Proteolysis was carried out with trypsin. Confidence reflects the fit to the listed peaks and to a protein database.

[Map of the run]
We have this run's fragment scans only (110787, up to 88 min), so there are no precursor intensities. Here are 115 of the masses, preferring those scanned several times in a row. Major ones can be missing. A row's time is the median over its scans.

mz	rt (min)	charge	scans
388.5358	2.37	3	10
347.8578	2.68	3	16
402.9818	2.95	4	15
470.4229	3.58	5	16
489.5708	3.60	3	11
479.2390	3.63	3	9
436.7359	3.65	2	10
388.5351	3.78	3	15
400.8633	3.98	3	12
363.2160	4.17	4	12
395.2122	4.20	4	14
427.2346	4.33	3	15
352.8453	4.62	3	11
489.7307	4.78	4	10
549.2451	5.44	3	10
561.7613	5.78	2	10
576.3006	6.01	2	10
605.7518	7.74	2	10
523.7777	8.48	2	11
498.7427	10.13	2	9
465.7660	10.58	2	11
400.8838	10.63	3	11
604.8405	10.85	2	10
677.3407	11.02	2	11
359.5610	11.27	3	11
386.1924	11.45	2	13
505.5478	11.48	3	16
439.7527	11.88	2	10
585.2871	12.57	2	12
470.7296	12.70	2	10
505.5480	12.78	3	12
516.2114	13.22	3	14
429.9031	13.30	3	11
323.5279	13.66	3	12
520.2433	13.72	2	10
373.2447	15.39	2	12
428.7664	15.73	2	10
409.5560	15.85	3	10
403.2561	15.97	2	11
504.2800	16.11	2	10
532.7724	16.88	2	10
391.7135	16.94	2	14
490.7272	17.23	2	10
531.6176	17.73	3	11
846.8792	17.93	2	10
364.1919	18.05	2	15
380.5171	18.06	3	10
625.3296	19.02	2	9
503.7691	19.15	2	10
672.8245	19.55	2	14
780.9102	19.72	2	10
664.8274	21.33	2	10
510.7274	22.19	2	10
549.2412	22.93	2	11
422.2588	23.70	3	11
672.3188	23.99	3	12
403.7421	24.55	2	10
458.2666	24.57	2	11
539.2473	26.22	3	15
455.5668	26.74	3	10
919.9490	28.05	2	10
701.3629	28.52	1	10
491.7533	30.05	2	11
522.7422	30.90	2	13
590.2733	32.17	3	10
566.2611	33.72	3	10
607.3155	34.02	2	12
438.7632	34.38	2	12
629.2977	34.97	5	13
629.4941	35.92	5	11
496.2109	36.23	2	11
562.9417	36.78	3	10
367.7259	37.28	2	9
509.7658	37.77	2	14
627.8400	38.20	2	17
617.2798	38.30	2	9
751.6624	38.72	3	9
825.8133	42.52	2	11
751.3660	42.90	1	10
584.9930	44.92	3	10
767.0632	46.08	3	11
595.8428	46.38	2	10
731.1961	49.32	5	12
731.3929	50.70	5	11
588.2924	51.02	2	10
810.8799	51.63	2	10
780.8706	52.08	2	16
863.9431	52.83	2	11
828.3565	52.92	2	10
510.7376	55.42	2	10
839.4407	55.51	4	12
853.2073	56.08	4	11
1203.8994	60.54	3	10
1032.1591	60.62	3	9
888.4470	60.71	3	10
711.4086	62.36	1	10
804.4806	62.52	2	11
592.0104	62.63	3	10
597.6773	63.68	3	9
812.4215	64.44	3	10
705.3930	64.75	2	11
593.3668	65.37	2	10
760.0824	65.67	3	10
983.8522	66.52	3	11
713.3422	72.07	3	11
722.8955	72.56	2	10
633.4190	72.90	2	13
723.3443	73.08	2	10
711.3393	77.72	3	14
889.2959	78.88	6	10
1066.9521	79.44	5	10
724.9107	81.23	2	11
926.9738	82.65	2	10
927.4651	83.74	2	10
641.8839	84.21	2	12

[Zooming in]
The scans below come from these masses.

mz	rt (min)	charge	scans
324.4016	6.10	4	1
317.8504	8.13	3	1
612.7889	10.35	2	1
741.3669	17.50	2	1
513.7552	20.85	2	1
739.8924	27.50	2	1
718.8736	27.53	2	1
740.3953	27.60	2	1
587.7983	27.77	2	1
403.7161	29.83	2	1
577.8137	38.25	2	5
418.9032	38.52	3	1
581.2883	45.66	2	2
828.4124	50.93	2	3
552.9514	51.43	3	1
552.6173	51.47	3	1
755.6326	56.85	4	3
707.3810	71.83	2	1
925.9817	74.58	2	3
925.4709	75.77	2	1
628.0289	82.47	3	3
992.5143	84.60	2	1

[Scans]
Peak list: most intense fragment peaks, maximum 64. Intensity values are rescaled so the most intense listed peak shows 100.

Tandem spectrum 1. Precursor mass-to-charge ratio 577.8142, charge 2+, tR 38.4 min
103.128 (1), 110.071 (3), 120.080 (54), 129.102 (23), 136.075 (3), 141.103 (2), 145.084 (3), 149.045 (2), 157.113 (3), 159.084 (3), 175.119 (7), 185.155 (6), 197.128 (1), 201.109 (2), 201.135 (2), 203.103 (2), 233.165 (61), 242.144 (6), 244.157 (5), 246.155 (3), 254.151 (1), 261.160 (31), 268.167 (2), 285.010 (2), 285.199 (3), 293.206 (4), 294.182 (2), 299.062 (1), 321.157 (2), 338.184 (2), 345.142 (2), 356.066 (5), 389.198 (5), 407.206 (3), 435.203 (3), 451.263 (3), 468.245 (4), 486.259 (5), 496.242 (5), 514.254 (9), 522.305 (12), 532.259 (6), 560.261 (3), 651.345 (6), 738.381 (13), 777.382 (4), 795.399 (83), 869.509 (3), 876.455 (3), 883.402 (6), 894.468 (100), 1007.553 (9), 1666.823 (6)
Annotated peaks: 175.119 is y1 | 338.184 is y2 | 451.263 is y3 | 522.305 is y4 | 651.345 is y5 | 738.381 is y6 | 795.399 is y7 | 894.468 is y8 | 1007.553 is y9 | 261.160 is b2 | 321.157 is y2-17 | 777.382 is y7-18 | 389.198 is y7-18^2+ | 876.455 is y8-18 | 233.165 is a2 | 345.142 is int. GSEA | 120.080 is immonium F | 136.075 is immonium Y
Hits:
  FLVGSEALYR - 0.99

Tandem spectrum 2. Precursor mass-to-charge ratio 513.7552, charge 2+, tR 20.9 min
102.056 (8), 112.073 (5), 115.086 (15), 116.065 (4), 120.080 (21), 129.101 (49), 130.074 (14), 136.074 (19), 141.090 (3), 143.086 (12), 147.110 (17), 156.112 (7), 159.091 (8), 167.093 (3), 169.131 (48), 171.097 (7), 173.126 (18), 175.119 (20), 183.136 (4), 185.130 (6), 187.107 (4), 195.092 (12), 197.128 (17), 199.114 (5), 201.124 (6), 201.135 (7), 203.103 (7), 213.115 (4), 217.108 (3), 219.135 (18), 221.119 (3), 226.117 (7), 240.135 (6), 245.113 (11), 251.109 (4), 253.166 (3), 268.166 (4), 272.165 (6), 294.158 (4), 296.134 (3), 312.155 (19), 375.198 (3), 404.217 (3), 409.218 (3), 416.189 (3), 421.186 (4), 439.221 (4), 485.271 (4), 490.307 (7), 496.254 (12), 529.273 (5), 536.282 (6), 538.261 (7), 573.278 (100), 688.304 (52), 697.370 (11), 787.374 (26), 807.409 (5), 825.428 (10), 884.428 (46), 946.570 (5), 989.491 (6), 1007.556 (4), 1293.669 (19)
Annotated peaks: 175.119 is y1 | 573.278 is y4 | 688.304 is y5 | 787.374 is y6 | 884.428 is y7 | 240.135 is b3 | 115.086 is a2 | 268.166 is int. APV | 312.155 is int. PVD | 159.091 is immonium W
Hits:
  AAPVDPWDR - 0.98

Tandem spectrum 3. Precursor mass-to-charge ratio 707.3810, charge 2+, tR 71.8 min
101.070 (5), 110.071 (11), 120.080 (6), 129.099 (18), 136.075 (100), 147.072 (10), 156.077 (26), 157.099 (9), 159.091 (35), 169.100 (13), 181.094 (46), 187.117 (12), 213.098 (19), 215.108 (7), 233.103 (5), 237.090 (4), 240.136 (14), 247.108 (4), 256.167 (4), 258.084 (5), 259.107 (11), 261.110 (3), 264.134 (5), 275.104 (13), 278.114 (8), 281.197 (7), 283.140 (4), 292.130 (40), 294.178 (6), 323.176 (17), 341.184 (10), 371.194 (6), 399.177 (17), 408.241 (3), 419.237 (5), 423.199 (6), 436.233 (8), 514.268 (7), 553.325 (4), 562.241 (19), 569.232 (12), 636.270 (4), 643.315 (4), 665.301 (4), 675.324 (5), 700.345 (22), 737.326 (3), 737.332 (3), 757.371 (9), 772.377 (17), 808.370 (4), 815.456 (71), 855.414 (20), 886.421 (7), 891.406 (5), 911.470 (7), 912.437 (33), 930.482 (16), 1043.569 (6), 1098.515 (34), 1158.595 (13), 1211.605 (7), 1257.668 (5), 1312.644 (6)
Annotated peaks: 419.237 is y3 | 815.456 is y6 | 930.482 is y7 | 1043.569 is y8 | 1158.595 is y9 | 1257.668 is y10 | 157.099 is b2 | 256.167 is b3 | 371.194 is b4 | 553.325 is int. PWLR | 120.080 is immonium F | 159.091 is immonium W
Hits:
  GVVDIDPWLRPF - 0.99

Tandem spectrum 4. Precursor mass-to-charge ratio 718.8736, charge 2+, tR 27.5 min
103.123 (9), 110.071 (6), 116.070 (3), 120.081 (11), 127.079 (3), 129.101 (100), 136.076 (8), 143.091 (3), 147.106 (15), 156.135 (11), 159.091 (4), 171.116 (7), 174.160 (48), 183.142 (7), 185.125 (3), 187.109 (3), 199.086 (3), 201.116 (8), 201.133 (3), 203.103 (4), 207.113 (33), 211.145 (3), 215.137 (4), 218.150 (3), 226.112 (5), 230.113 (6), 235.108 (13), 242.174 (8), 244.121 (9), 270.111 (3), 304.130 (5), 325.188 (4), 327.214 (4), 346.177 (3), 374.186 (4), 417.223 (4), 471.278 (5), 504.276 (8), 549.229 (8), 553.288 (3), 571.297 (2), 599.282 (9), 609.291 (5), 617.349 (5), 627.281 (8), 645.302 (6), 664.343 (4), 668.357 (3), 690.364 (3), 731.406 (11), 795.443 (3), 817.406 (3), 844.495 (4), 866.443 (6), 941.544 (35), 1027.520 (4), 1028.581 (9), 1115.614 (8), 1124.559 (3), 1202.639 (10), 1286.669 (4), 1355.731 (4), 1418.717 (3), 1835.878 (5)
Annotated peaks: 218.150 is y2 | 504.276 is y5 | 731.406 is y7 | 844.495 is y8 | 941.544 is y9 | 471.278 is y9^2+ | 1028.581 is y10 | 1115.614 is y11 | 1202.639 is y12 | 235.108 is b2 | 129.101 is y1-18 | 304.130 is b3-18 | 207.113 is a2 | 325.188 is int. PIN | 120.081 is immonium F
Hits:
  SFSSSPINLSAQAK - 0.99

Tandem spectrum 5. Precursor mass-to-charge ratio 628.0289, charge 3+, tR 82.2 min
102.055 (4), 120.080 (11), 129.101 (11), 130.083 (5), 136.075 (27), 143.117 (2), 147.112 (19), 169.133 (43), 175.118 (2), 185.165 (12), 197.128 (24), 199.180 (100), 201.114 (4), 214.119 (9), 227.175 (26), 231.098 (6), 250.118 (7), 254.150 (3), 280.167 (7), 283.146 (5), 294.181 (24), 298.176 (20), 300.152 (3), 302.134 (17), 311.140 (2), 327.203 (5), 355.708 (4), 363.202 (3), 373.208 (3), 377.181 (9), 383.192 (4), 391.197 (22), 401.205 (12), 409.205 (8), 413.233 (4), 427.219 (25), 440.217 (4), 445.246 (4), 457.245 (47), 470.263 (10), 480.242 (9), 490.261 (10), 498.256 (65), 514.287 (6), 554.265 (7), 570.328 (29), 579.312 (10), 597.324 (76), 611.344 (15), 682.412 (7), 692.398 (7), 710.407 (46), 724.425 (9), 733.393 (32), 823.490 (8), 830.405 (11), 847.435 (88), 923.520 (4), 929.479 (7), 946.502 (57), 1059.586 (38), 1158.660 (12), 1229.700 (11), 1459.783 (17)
Annotated peaks: 147.112 is y1 | 294.181 is y2 | 457.245 is y3 | 570.328 is y4 | 733.393 is y5 | 847.435 is y6 | 946.502 is y7 | 1059.586 is y8 | 1158.660 is y9 | 1229.700 is y10 | 1459.783 is y12 | 227.175 is b2 | 724.425 is b7 | 823.490 is b8 | 129.101 is y1-18 | 440.217 is y3-17 | 830.405 is y6-17 | 929.479 is y7-17 | 199.180 is a2 | 169.133 is int. PV-28 | 197.128 is int. PV | 214.119 is int. VN | 231.098 is int. TE | 280.167 is int. PVT-18 | 283.146 is int. YF-28 | 298.176 is int. PVT | 302.134 is int. TEA | 311.140 is int. YF | 327.203 is int. LVN | 377.181 is int. VNY | 391.197 is int. NYI | 401.205 is int. VTEA | 427.219 is int. PVTE | 498.256 is int. PVTEA | 597.324 is int. PVTEAV | 102.055 is immonium E | 120.080 is immonium F | 136.075 is immonium Y
Hits:
  LIPVTEAVLVNYIYFK - 0.99

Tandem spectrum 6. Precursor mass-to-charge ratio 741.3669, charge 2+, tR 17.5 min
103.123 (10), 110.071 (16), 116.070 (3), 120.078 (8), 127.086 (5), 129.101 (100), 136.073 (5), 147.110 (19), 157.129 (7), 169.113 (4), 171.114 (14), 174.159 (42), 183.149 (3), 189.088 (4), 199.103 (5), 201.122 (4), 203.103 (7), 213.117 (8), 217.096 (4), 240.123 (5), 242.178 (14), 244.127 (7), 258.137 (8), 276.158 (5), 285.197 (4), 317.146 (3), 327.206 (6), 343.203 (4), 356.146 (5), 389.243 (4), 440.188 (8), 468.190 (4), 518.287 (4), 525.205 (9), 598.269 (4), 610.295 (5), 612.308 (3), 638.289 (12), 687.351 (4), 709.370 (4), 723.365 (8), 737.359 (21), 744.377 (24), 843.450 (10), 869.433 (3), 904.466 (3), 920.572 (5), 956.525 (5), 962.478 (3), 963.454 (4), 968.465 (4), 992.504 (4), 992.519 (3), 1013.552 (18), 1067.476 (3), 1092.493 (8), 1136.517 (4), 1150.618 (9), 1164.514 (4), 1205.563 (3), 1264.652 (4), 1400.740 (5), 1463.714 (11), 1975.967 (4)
Annotated peaks: 147.110 is y1 | 276.158 is y2 | 389.243 is y3 | 518.287 is y4 | 744.377 is y6 | 843.450 is y7 | 956.525 is y8 | 1013.552 is y9 | 1150.618 is y10 | 1264.652 is y11 | 468.190 is b4 | 525.205 is b5 | 638.289 is b6 | 737.359 is b7 | 963.454 is b9 | 1092.493 is b10 | 1205.563 is b11 | 129.101 is y1-18 | 189.088 is a2 | 440.188 is a4 | 610.295 is a6 | 356.146 is int. PEE | 598.269 is int. PEELE | 110.071 is immonium H
Hits:
  TDNHGIVPEELEK isolated at M+1 - 0.99

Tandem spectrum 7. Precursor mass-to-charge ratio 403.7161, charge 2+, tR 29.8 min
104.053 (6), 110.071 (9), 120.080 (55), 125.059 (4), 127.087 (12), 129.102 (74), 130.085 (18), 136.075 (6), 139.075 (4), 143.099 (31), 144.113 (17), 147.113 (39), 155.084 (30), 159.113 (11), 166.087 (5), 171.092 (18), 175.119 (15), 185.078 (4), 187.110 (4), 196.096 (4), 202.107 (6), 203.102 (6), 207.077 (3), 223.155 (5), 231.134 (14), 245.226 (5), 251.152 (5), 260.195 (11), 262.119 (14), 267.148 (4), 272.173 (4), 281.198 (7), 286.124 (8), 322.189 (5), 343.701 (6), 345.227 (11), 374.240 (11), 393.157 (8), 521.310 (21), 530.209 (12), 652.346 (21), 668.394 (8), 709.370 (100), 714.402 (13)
Annotated peaks: 147.113 is y1 | 260.195 is y2 | 374.240 is y3 | 521.310 is y4 | 652.346 is y5 | 709.370 is y6 | 155.084 is b2 | 286.124 is b3 | 129.102 is y1-18 | 130.085 is y1-17 | 530.209 is b5-17 | 127.087 is a2 | 262.119 is int. FN | 393.157 is int. MFN | 104.053 is immonium M | 120.080 is immonium F
Hits:
  PGMFNLK - 0.99

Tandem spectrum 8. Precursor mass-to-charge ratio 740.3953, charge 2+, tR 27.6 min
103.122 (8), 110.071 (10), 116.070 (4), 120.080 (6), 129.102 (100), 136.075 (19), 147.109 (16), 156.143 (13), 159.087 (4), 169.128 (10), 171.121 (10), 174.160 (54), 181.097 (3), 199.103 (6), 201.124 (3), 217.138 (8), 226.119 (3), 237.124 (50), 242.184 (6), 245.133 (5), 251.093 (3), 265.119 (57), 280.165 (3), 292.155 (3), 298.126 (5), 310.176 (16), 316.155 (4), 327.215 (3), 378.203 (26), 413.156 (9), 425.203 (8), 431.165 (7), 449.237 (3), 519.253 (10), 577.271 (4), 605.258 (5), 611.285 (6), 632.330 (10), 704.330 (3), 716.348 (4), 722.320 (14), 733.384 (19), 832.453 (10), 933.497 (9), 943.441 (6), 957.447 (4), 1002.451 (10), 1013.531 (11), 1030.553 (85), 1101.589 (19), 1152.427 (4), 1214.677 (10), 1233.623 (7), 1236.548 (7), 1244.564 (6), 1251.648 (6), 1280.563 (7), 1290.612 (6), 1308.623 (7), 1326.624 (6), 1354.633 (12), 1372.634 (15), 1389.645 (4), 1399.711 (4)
Annotated peaks: 519.253 is y5 | 733.384 is y7 | 832.453 is y8 | 933.497 is y9 | 1030.553 is y10 | 1101.589 is y11 | 1214.677 is y12 | 265.119 is b2 | 378.203 is b3 | 449.237 is b4 | 129.102 is y1-18 | 1013.531 is y10-17 | 237.124 is a2 | 201.124 is int. TV | 136.075 is immonium Y
Hits:
  TYLAPTVTLNNGSK isolated at M+1 - 0.99

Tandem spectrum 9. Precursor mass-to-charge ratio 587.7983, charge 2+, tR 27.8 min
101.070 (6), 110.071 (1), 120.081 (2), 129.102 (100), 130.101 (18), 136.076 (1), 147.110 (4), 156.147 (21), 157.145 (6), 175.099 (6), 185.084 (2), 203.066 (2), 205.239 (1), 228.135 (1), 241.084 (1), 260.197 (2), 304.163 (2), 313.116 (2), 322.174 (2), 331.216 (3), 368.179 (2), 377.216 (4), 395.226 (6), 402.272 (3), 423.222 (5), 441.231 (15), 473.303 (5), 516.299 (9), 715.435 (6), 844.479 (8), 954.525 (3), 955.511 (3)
Annotated peaks: 147.110 is y1 | 260.197 is y2 | 402.272 is y4 | 473.303 is y5 | 715.435 is y7 | 844.479 is y8 | 203.066 is b2 | 129.102 is y1-18 | 954.525 is y9-18 | 955.511 is y9-17 | 313.116 is b3-18 | 101.070 is immonium Q
Hits:
  DSQEELAAALK - 0.99

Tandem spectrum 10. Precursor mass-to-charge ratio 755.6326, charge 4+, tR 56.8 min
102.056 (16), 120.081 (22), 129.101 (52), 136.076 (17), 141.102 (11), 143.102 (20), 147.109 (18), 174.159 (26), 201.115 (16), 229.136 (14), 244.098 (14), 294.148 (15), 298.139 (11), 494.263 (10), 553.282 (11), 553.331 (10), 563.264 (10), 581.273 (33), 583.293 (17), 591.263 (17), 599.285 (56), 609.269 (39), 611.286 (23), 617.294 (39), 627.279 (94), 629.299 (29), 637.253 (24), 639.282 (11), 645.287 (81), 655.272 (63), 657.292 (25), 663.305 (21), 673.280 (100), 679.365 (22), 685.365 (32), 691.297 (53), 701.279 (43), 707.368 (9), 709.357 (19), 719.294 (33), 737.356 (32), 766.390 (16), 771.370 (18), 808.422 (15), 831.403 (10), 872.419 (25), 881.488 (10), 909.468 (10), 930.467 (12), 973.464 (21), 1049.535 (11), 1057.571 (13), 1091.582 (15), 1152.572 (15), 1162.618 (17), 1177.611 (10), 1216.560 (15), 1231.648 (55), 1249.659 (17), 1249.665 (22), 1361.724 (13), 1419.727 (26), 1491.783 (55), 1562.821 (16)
Annotated peaks: 294.148 is y2 | 494.263 is y4 | 771.370 is y6 | 872.419 is y7 | 973.464 is y8 | 1216.560 is y10 | 298.139 is b3 | 766.390 is b7 | 1049.535 is b10 | 1162.618 is b11 | 1249.659 is b12 | 1491.783 is b14 | 1562.821 is b15 | 129.101 is y1-18 | 707.368 is y6-64 | 909.468 is y8-64 | 1231.648 is b12-18 | 808.422 is b16-18^2+ | 141.102 is a2 | 102.056 is immonium E | 120.081 is immonium F | 136.076 is immonium Y
Hits:
  APEALFHPSVLSLEAAGIDQTTYNSIM[Oxidation]K - 0.90

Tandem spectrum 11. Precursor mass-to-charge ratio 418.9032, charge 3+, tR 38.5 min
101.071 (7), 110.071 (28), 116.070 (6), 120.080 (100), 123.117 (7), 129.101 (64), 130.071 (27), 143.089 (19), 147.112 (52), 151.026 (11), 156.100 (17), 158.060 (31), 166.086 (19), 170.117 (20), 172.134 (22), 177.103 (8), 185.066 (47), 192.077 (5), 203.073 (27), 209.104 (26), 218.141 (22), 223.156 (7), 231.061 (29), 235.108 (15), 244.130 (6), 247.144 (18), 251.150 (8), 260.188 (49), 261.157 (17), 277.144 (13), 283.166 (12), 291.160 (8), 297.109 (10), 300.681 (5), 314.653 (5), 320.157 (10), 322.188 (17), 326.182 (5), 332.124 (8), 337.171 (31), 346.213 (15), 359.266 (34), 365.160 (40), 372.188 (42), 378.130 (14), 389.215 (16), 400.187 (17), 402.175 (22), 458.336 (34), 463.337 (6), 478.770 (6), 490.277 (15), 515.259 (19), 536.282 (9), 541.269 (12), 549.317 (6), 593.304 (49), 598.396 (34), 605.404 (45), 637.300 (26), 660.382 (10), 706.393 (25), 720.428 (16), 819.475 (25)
Annotated peaks: 147.112 is y1 | 261.157 is y2 | 389.215 is y3 | 536.282 is y4 | 593.304 is y5 | 706.393 is y6 | 819.475 is y7 | 478.770 is y8^2+ | 549.317 is b5 | 129.101 is y1-18 | 244.130 is y2-17 | 372.188 is y3-17 | 322.188 is int. LAH | 101.071 is immonium Q | 110.071 is immonium H | 120.080 is immonium F
Hits:
  NLAHLLGFQNK - 0.99

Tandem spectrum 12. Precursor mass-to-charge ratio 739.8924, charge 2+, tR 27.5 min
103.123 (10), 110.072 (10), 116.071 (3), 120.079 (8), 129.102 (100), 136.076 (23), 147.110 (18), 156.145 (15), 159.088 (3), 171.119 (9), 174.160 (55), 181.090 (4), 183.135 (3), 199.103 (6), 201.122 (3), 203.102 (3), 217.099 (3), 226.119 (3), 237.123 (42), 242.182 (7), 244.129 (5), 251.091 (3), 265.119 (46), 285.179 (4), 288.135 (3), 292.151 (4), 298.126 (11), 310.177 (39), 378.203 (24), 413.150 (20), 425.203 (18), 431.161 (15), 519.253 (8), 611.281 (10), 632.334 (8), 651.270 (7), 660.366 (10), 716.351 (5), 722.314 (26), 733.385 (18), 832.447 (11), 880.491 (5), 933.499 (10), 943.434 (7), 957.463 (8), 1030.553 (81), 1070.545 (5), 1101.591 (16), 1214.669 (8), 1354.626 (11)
Annotated peaks: 519.253 is y5 | 632.334 is y6 | 733.385 is y7 | 832.447 is y8 | 933.499 is y9 | 1030.553 is y10 | 1101.591 is y11 | 1214.669 is y12 | 265.119 is b2 | 378.203 is b3 | 129.102 is y1-18 | 716.351 is y7-17 | 237.123 is a2 | 136.076 is immonium Y
Hits:
  TYLAPTVTLNNGSK - 0.90

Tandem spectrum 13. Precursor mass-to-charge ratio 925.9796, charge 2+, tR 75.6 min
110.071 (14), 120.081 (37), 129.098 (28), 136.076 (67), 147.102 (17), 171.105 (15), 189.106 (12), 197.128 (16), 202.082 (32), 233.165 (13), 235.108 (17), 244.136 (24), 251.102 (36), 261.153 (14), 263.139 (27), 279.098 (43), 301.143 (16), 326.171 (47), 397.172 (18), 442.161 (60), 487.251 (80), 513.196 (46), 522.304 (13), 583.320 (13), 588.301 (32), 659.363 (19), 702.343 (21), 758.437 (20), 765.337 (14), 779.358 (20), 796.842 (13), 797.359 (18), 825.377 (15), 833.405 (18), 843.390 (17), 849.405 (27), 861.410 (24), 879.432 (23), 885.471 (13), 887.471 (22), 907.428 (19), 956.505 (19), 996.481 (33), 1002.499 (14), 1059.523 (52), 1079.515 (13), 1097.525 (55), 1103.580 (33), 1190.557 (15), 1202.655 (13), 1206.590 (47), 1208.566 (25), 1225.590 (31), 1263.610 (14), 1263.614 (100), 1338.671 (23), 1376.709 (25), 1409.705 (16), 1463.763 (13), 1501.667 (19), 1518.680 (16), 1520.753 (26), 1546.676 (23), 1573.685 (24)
Annotated peaks: 522.304 is y4 | 659.363 is y5 | 758.437 is y6 | 887.471 is y7 | 1002.499 is y8 | 1059.523 is y9 | 1206.590 is y10 | 1263.610 is y11 | 1376.709 is y12 | 1520.753 is y14 | 189.106 is a2 | 110.071 is immonium H | 120.081 is immonium F | 136.076 is immonium Y
Hits:
  CLLGSLGFGDEVHAYLR isolated at M+1 - 0.90

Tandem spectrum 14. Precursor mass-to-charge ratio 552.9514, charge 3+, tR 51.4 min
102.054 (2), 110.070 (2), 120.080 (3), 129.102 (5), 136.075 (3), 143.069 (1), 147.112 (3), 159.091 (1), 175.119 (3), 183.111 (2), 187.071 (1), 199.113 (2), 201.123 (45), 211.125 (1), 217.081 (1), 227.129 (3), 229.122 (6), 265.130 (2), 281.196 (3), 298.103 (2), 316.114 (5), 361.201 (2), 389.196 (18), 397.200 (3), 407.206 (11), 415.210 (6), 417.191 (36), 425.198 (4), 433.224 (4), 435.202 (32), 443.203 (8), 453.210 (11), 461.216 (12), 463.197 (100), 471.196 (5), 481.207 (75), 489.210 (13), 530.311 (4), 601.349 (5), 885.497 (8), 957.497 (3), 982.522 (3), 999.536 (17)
Annotated peaks: 147.112 is y1 | 530.311 is y4 | 601.349 is y5 | 885.497 is y8 | 999.536 is y9 | 229.122 is b2 | 129.102 is y1-18 | 982.522 is y9-17 | 201.123 is a2 | 298.103 is int. EDA-18 | 316.114 is int. EDA | 102.054 is immonium E | 110.070 is immonium H | 120.080 is immonium F
Hits:
  DIEDAINGNIAHFVK isolated at M+1 - 0.90

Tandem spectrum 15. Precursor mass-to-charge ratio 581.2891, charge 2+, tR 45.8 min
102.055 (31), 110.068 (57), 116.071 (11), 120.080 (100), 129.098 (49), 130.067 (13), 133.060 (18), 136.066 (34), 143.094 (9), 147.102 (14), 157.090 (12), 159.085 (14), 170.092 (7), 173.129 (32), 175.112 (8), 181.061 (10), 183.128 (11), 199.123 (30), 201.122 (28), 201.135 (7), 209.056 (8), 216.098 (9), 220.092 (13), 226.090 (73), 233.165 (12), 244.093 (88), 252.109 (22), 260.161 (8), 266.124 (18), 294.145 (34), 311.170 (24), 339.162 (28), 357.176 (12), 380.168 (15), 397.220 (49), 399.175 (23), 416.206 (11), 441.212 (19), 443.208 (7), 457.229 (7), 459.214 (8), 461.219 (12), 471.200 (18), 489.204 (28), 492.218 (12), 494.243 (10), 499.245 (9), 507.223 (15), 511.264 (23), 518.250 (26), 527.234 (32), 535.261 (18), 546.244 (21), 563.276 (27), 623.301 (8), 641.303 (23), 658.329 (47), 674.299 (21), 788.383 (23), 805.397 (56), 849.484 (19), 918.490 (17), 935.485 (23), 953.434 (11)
Annotated peaks: 260.161 is y2 | 397.220 is y3 | 511.264 is y4 | 658.329 is y5 | 805.397 is y6 | 918.490 is y7 | 244.093 is b2 | 357.176 is b3 | 494.243 is y4-17 | 641.303 is y5-17 | 788.383 is y6-17 | 339.162 is b3-18 | 507.223 is b8-17^2+ | 102.055 is a1 | 216.098 is a2 | 380.168 is int. NHQ | 399.175 is int. FNH | 527.234 is int. FNHQ | 546.244 is int. FFNH | 120.080 is immonium F
Hits:
  ENLFFNHQL - 0.99

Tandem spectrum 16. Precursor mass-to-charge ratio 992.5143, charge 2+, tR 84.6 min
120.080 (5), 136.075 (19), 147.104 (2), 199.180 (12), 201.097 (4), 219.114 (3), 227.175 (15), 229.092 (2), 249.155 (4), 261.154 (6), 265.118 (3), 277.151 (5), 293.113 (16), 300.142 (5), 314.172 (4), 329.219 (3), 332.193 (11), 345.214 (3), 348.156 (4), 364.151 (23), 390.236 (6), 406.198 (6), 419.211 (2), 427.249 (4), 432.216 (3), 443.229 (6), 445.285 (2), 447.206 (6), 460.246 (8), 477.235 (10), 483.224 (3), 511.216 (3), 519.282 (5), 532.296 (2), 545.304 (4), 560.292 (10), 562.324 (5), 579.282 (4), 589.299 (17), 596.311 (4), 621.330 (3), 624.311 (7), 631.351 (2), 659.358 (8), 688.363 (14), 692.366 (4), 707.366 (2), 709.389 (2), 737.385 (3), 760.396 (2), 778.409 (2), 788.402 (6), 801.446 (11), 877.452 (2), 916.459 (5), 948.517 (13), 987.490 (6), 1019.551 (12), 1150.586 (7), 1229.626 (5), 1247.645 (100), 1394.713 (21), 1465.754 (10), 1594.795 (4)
Annotated peaks: 261.154 is y3 | 332.193 is y4 | 589.299 is y6 | 688.363 is y7 | 801.446 is y8 | 948.517 is y9 | 1019.551 is y10 | 1150.586 is y11 | 1247.645 is y12 | 1394.713 is y13 | 1465.754 is y14 | 1594.795 is y15 | 227.175 is b2 | 390.236 is b3 | 519.282 is b4 | 737.385 is b6 | 443.229 is y5-17 | 1229.626 is y12-18 | 199.180 is a2 | 709.389 is a6 | 219.114 is int. AF | 265.118 is int. YE-28 | 293.113 is int. YE | 348.156 is int. EAF | 364.151 is int. YEA | 406.198 is int. LYE | 447.206 is int. AFPM | 477.235 is int. LYEA | 511.216 is int. YEAF | 560.292 is int. PMAFL | 659.358 is int. PMAFLV | 120.080 is immonium F | 136.075 is immonium Y
Hits:
  LLYEAFPMAFLVEQAGGK - 0.99

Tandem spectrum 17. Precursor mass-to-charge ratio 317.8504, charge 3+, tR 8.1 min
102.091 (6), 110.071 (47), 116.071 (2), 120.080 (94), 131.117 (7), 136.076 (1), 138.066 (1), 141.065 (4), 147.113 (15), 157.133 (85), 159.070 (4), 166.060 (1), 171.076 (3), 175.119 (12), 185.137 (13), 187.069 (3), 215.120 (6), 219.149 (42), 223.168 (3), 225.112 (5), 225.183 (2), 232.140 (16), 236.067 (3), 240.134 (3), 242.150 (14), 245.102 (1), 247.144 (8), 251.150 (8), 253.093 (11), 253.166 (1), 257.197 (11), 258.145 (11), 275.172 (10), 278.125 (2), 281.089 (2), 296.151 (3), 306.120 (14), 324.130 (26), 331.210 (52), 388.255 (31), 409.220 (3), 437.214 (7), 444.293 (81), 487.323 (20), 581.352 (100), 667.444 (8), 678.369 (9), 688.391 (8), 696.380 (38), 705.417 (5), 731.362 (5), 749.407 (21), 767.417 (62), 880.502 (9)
Annotated peaks: 175.119 is y1 | 232.140 is y2 | 331.210 is y3 | 444.293 is y4 | 581.352 is y5 | 696.380 is y6 | 767.417 is y7 | 880.502 is y8 | 678.369 is y6-18 | 749.407 is y7-18 | 157.133 is a2 | 251.150 is int. HL | 253.093 is int. DH | 324.130 is int. ADH | 437.214 is int. IADH | 110.071 is immonium H
Hits:
  AIADHLVGR - 0.99

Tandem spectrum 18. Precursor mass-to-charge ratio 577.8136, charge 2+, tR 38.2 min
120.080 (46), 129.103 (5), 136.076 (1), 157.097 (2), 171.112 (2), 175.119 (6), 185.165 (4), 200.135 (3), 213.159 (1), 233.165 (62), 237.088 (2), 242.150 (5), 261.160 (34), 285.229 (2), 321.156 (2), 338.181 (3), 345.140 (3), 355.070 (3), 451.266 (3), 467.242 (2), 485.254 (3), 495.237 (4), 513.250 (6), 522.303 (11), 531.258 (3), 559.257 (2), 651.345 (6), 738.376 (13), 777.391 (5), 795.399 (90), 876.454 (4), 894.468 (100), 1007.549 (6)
The same precursor as scan 1 and at about the same time. Recurring here: scan 1's y2, y3, y4, y5, y6, y7, y8 and y9.
Annotated peaks: 175.119 is y1 | 338.181 is y2 | 451.266 is y3 | 522.303 is y4 | 651.345 is y5 | 738.376 is y6 | 795.399 is y7 | 894.468 is y8 | 1007.549 is y9 | 261.160 is b2 | 321.156 is y2-17 | 777.391 is y7-18 | 876.454 is y8-18 | 233.165 is a2 | 129.103 is int. VG-28 | 157.097 is int. VG | 185.165 is int. LV-28 | 213.159 is int. LV | 345.140 is int. GSEA | 120.080 is immonium F | 136.076 is immonium Y
Hits:
  FLVGSEALYR - 0.99

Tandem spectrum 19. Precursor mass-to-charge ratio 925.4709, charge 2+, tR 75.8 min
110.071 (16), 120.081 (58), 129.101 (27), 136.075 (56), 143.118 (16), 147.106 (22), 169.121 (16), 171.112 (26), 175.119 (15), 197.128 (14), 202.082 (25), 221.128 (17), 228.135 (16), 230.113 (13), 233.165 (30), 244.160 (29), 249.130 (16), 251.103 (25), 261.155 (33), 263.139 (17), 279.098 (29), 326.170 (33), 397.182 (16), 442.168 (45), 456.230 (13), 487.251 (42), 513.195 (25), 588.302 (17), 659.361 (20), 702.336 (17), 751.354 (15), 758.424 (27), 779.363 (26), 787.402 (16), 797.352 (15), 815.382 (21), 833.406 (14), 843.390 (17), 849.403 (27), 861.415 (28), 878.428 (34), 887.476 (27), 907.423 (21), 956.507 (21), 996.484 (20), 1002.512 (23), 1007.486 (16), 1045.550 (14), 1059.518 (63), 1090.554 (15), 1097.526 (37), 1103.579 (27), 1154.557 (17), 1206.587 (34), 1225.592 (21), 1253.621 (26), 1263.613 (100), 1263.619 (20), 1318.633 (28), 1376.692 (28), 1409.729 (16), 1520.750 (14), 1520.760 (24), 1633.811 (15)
Annotated peaks: 175.119 is y1 | 659.361 is y5 | 758.424 is y6 | 887.476 is y7 | 1002.512 is y8 | 1059.518 is y9 | 1206.587 is y10 | 1263.613 is y11 | 1376.692 is y12 | 1520.750 is y14 | 1633.811 is y15 | 456.230 is b5-18 | 110.071 is immonium H | 120.081 is immonium F | 136.075 is immonium Y
Hits:
  CLLGSLGFGDEVHAYLR - 0.99
Another precursor seems to contribute: DYYALQTFFNTPNEK/2 at m/z 925.93, with 279.098 is b2 | 487.251 is y4 | 513.195 is b4 | 702.336 is y6 | 849.403 is y7 | 1097.526 is y9

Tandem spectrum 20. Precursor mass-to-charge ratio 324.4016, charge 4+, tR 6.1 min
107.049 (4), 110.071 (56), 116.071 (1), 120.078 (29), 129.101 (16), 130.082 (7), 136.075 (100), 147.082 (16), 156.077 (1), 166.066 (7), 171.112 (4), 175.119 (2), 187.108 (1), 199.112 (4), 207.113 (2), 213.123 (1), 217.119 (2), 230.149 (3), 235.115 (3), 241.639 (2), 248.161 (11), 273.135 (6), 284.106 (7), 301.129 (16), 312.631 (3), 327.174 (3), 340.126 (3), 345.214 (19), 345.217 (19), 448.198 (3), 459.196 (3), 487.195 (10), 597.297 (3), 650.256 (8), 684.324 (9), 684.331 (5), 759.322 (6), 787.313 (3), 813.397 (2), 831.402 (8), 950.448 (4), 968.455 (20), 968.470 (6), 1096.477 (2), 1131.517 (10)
Annotated peaks: 248.161 is y2 | 345.214 is y3 | 241.639 is y4^2+ | 597.297 is y5 | 684.331 is y6 | 831.402 is y7 | 968.455 is y8 | 1131.517 is y9 | 129.101 is y1-18 | 230.149 is y2-18 | 116.071 is y2-17^2+ | 813.397 is y7-18 | 950.448 is y8-18 | 273.135 is int. YH-28 | 301.129 is int. YH | 340.126 is int. SDH | 448.198 is int. YHF | 487.195 is int. HFSD | 110.071 is immonium H | 120.078 is immonium F | 136.075 is immonium Y
Hits:
  YYHFSDHPTK - 0.99

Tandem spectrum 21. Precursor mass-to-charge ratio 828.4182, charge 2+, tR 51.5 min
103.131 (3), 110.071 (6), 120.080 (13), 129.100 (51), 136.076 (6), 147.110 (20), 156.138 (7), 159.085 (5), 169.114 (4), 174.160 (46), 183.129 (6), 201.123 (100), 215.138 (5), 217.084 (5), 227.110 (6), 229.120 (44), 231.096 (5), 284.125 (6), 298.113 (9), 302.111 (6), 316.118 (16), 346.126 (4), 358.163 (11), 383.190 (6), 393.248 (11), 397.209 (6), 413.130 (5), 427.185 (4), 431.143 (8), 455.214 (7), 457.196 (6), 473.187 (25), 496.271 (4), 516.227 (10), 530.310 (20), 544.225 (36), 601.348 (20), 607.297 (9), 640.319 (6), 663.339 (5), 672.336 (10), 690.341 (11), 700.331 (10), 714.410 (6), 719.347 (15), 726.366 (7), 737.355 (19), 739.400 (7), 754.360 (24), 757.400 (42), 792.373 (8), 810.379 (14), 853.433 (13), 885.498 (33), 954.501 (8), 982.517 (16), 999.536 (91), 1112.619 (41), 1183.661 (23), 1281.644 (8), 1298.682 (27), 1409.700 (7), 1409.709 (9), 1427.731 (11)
Annotated peaks: 393.248 is y3 | 530.310 is y4 | 601.348 is y5 | 885.498 is y8 | 999.536 is y9 | 1112.619 is y10 | 1183.661 is y11 | 1298.682 is y12 | 1427.731 is y13 | 229.120 is b2 | 358.163 is b3 | 473.187 is b4 | 544.225 is b5 | 982.517 is y9-17 | 1281.644 is y12-17 | 1409.709 is y13-18 | 810.379 is b8-18 | 201.123 is a2 | 110.071 is immonium H | 120.080 is immonium F
Hits:
  DIEDAINGNIAHFVK - 0.90

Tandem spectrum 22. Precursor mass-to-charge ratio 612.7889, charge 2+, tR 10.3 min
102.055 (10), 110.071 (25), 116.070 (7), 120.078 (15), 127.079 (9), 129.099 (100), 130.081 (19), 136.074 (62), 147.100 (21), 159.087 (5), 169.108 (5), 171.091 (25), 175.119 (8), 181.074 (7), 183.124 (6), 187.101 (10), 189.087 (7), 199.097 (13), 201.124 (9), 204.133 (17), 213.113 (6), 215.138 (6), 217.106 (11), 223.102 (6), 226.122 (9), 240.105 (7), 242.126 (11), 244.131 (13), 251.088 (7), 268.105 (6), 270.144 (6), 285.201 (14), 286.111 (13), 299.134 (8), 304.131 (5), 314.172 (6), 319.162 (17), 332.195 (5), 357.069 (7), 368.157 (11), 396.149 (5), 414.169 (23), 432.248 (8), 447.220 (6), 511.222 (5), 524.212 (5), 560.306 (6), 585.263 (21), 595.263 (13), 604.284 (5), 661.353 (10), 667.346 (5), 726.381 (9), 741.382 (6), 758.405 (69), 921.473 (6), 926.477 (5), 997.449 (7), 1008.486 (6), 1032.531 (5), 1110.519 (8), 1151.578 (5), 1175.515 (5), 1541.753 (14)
Annotated peaks: 332.195 is y3 | 447.220 is y4 | 560.306 is y5 | 661.353 is y6 | 758.405 is y7 | 921.473 is y8 | 1008.486 is y9 | 201.124 is y2-17 | 741.382 is y7-17 | 102.055 is a1 | 189.087 is a2 | 604.284 is precursor-17^2+ | 136.074 is immonium Y
Hits:
  ESSYPTLDNAK - 0.99

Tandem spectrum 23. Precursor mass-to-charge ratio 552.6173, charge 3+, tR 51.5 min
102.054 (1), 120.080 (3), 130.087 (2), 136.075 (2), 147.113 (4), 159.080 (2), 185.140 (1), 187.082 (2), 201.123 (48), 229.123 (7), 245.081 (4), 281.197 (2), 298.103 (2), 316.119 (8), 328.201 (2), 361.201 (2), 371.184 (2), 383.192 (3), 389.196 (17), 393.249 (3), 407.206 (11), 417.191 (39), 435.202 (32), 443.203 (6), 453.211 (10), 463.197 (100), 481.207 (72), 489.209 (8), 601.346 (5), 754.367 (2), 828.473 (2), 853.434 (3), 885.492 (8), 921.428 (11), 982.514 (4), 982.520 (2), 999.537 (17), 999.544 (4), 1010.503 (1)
Same neutral mass as scan 21, in a different charge state and at about the same time. Recurring here: that scan's y3, y5, y8 and y9.
Annotated peaks: 147.113 is y1 | 393.249 is y3 | 601.346 is y5 | 828.473 is y7 | 885.492 is y8 | 999.537 is y9 | 130.087 is y1-17 | 982.514 is y9-17 | 201.123 is a2 | 102.054 is immonium E | 120.080 is immonium F
Hits:
  DIEDAINGNIAHFVK - 0.99

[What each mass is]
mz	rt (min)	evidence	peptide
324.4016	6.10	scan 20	YYHFSDHPTK
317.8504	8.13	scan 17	AIADHLVGR
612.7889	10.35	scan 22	ESSYPTLDNAK
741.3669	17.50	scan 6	TDNHGIVPEELEK isolated at M+1
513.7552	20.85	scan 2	AAPVDPWDR
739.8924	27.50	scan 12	TYLAPTVTLNNGSK
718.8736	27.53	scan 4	SFSSSPINLSAQAK
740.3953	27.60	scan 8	TYLAPTVTLNNGSK isolated at M+1
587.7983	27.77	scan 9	DSQEELAAALK
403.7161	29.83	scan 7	PGMFNLK
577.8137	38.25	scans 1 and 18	FLVGSEALYR
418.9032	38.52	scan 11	NLAHLLGFQNK
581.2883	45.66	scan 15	ENLFFNHQL
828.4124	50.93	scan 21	DIEDAINGNIAHFVK
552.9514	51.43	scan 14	DIEDAINGNIAHFVK isolated at M+1
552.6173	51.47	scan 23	DIEDAINGNIAHFVK
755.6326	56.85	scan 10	APEALFHPSVLSLEAAGIDQTTYNSIM[Oxidation]K
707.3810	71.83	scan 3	GVVDIDPWLRPF
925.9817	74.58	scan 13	CLLGSLGFGDEVHAYLR isolated at M+1
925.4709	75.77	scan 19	CLLGSLGFGDEVHAYLR
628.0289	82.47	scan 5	LIPVTEAVLVNYIYFK
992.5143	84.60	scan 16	LLYEAFPMAFLVEQAGGK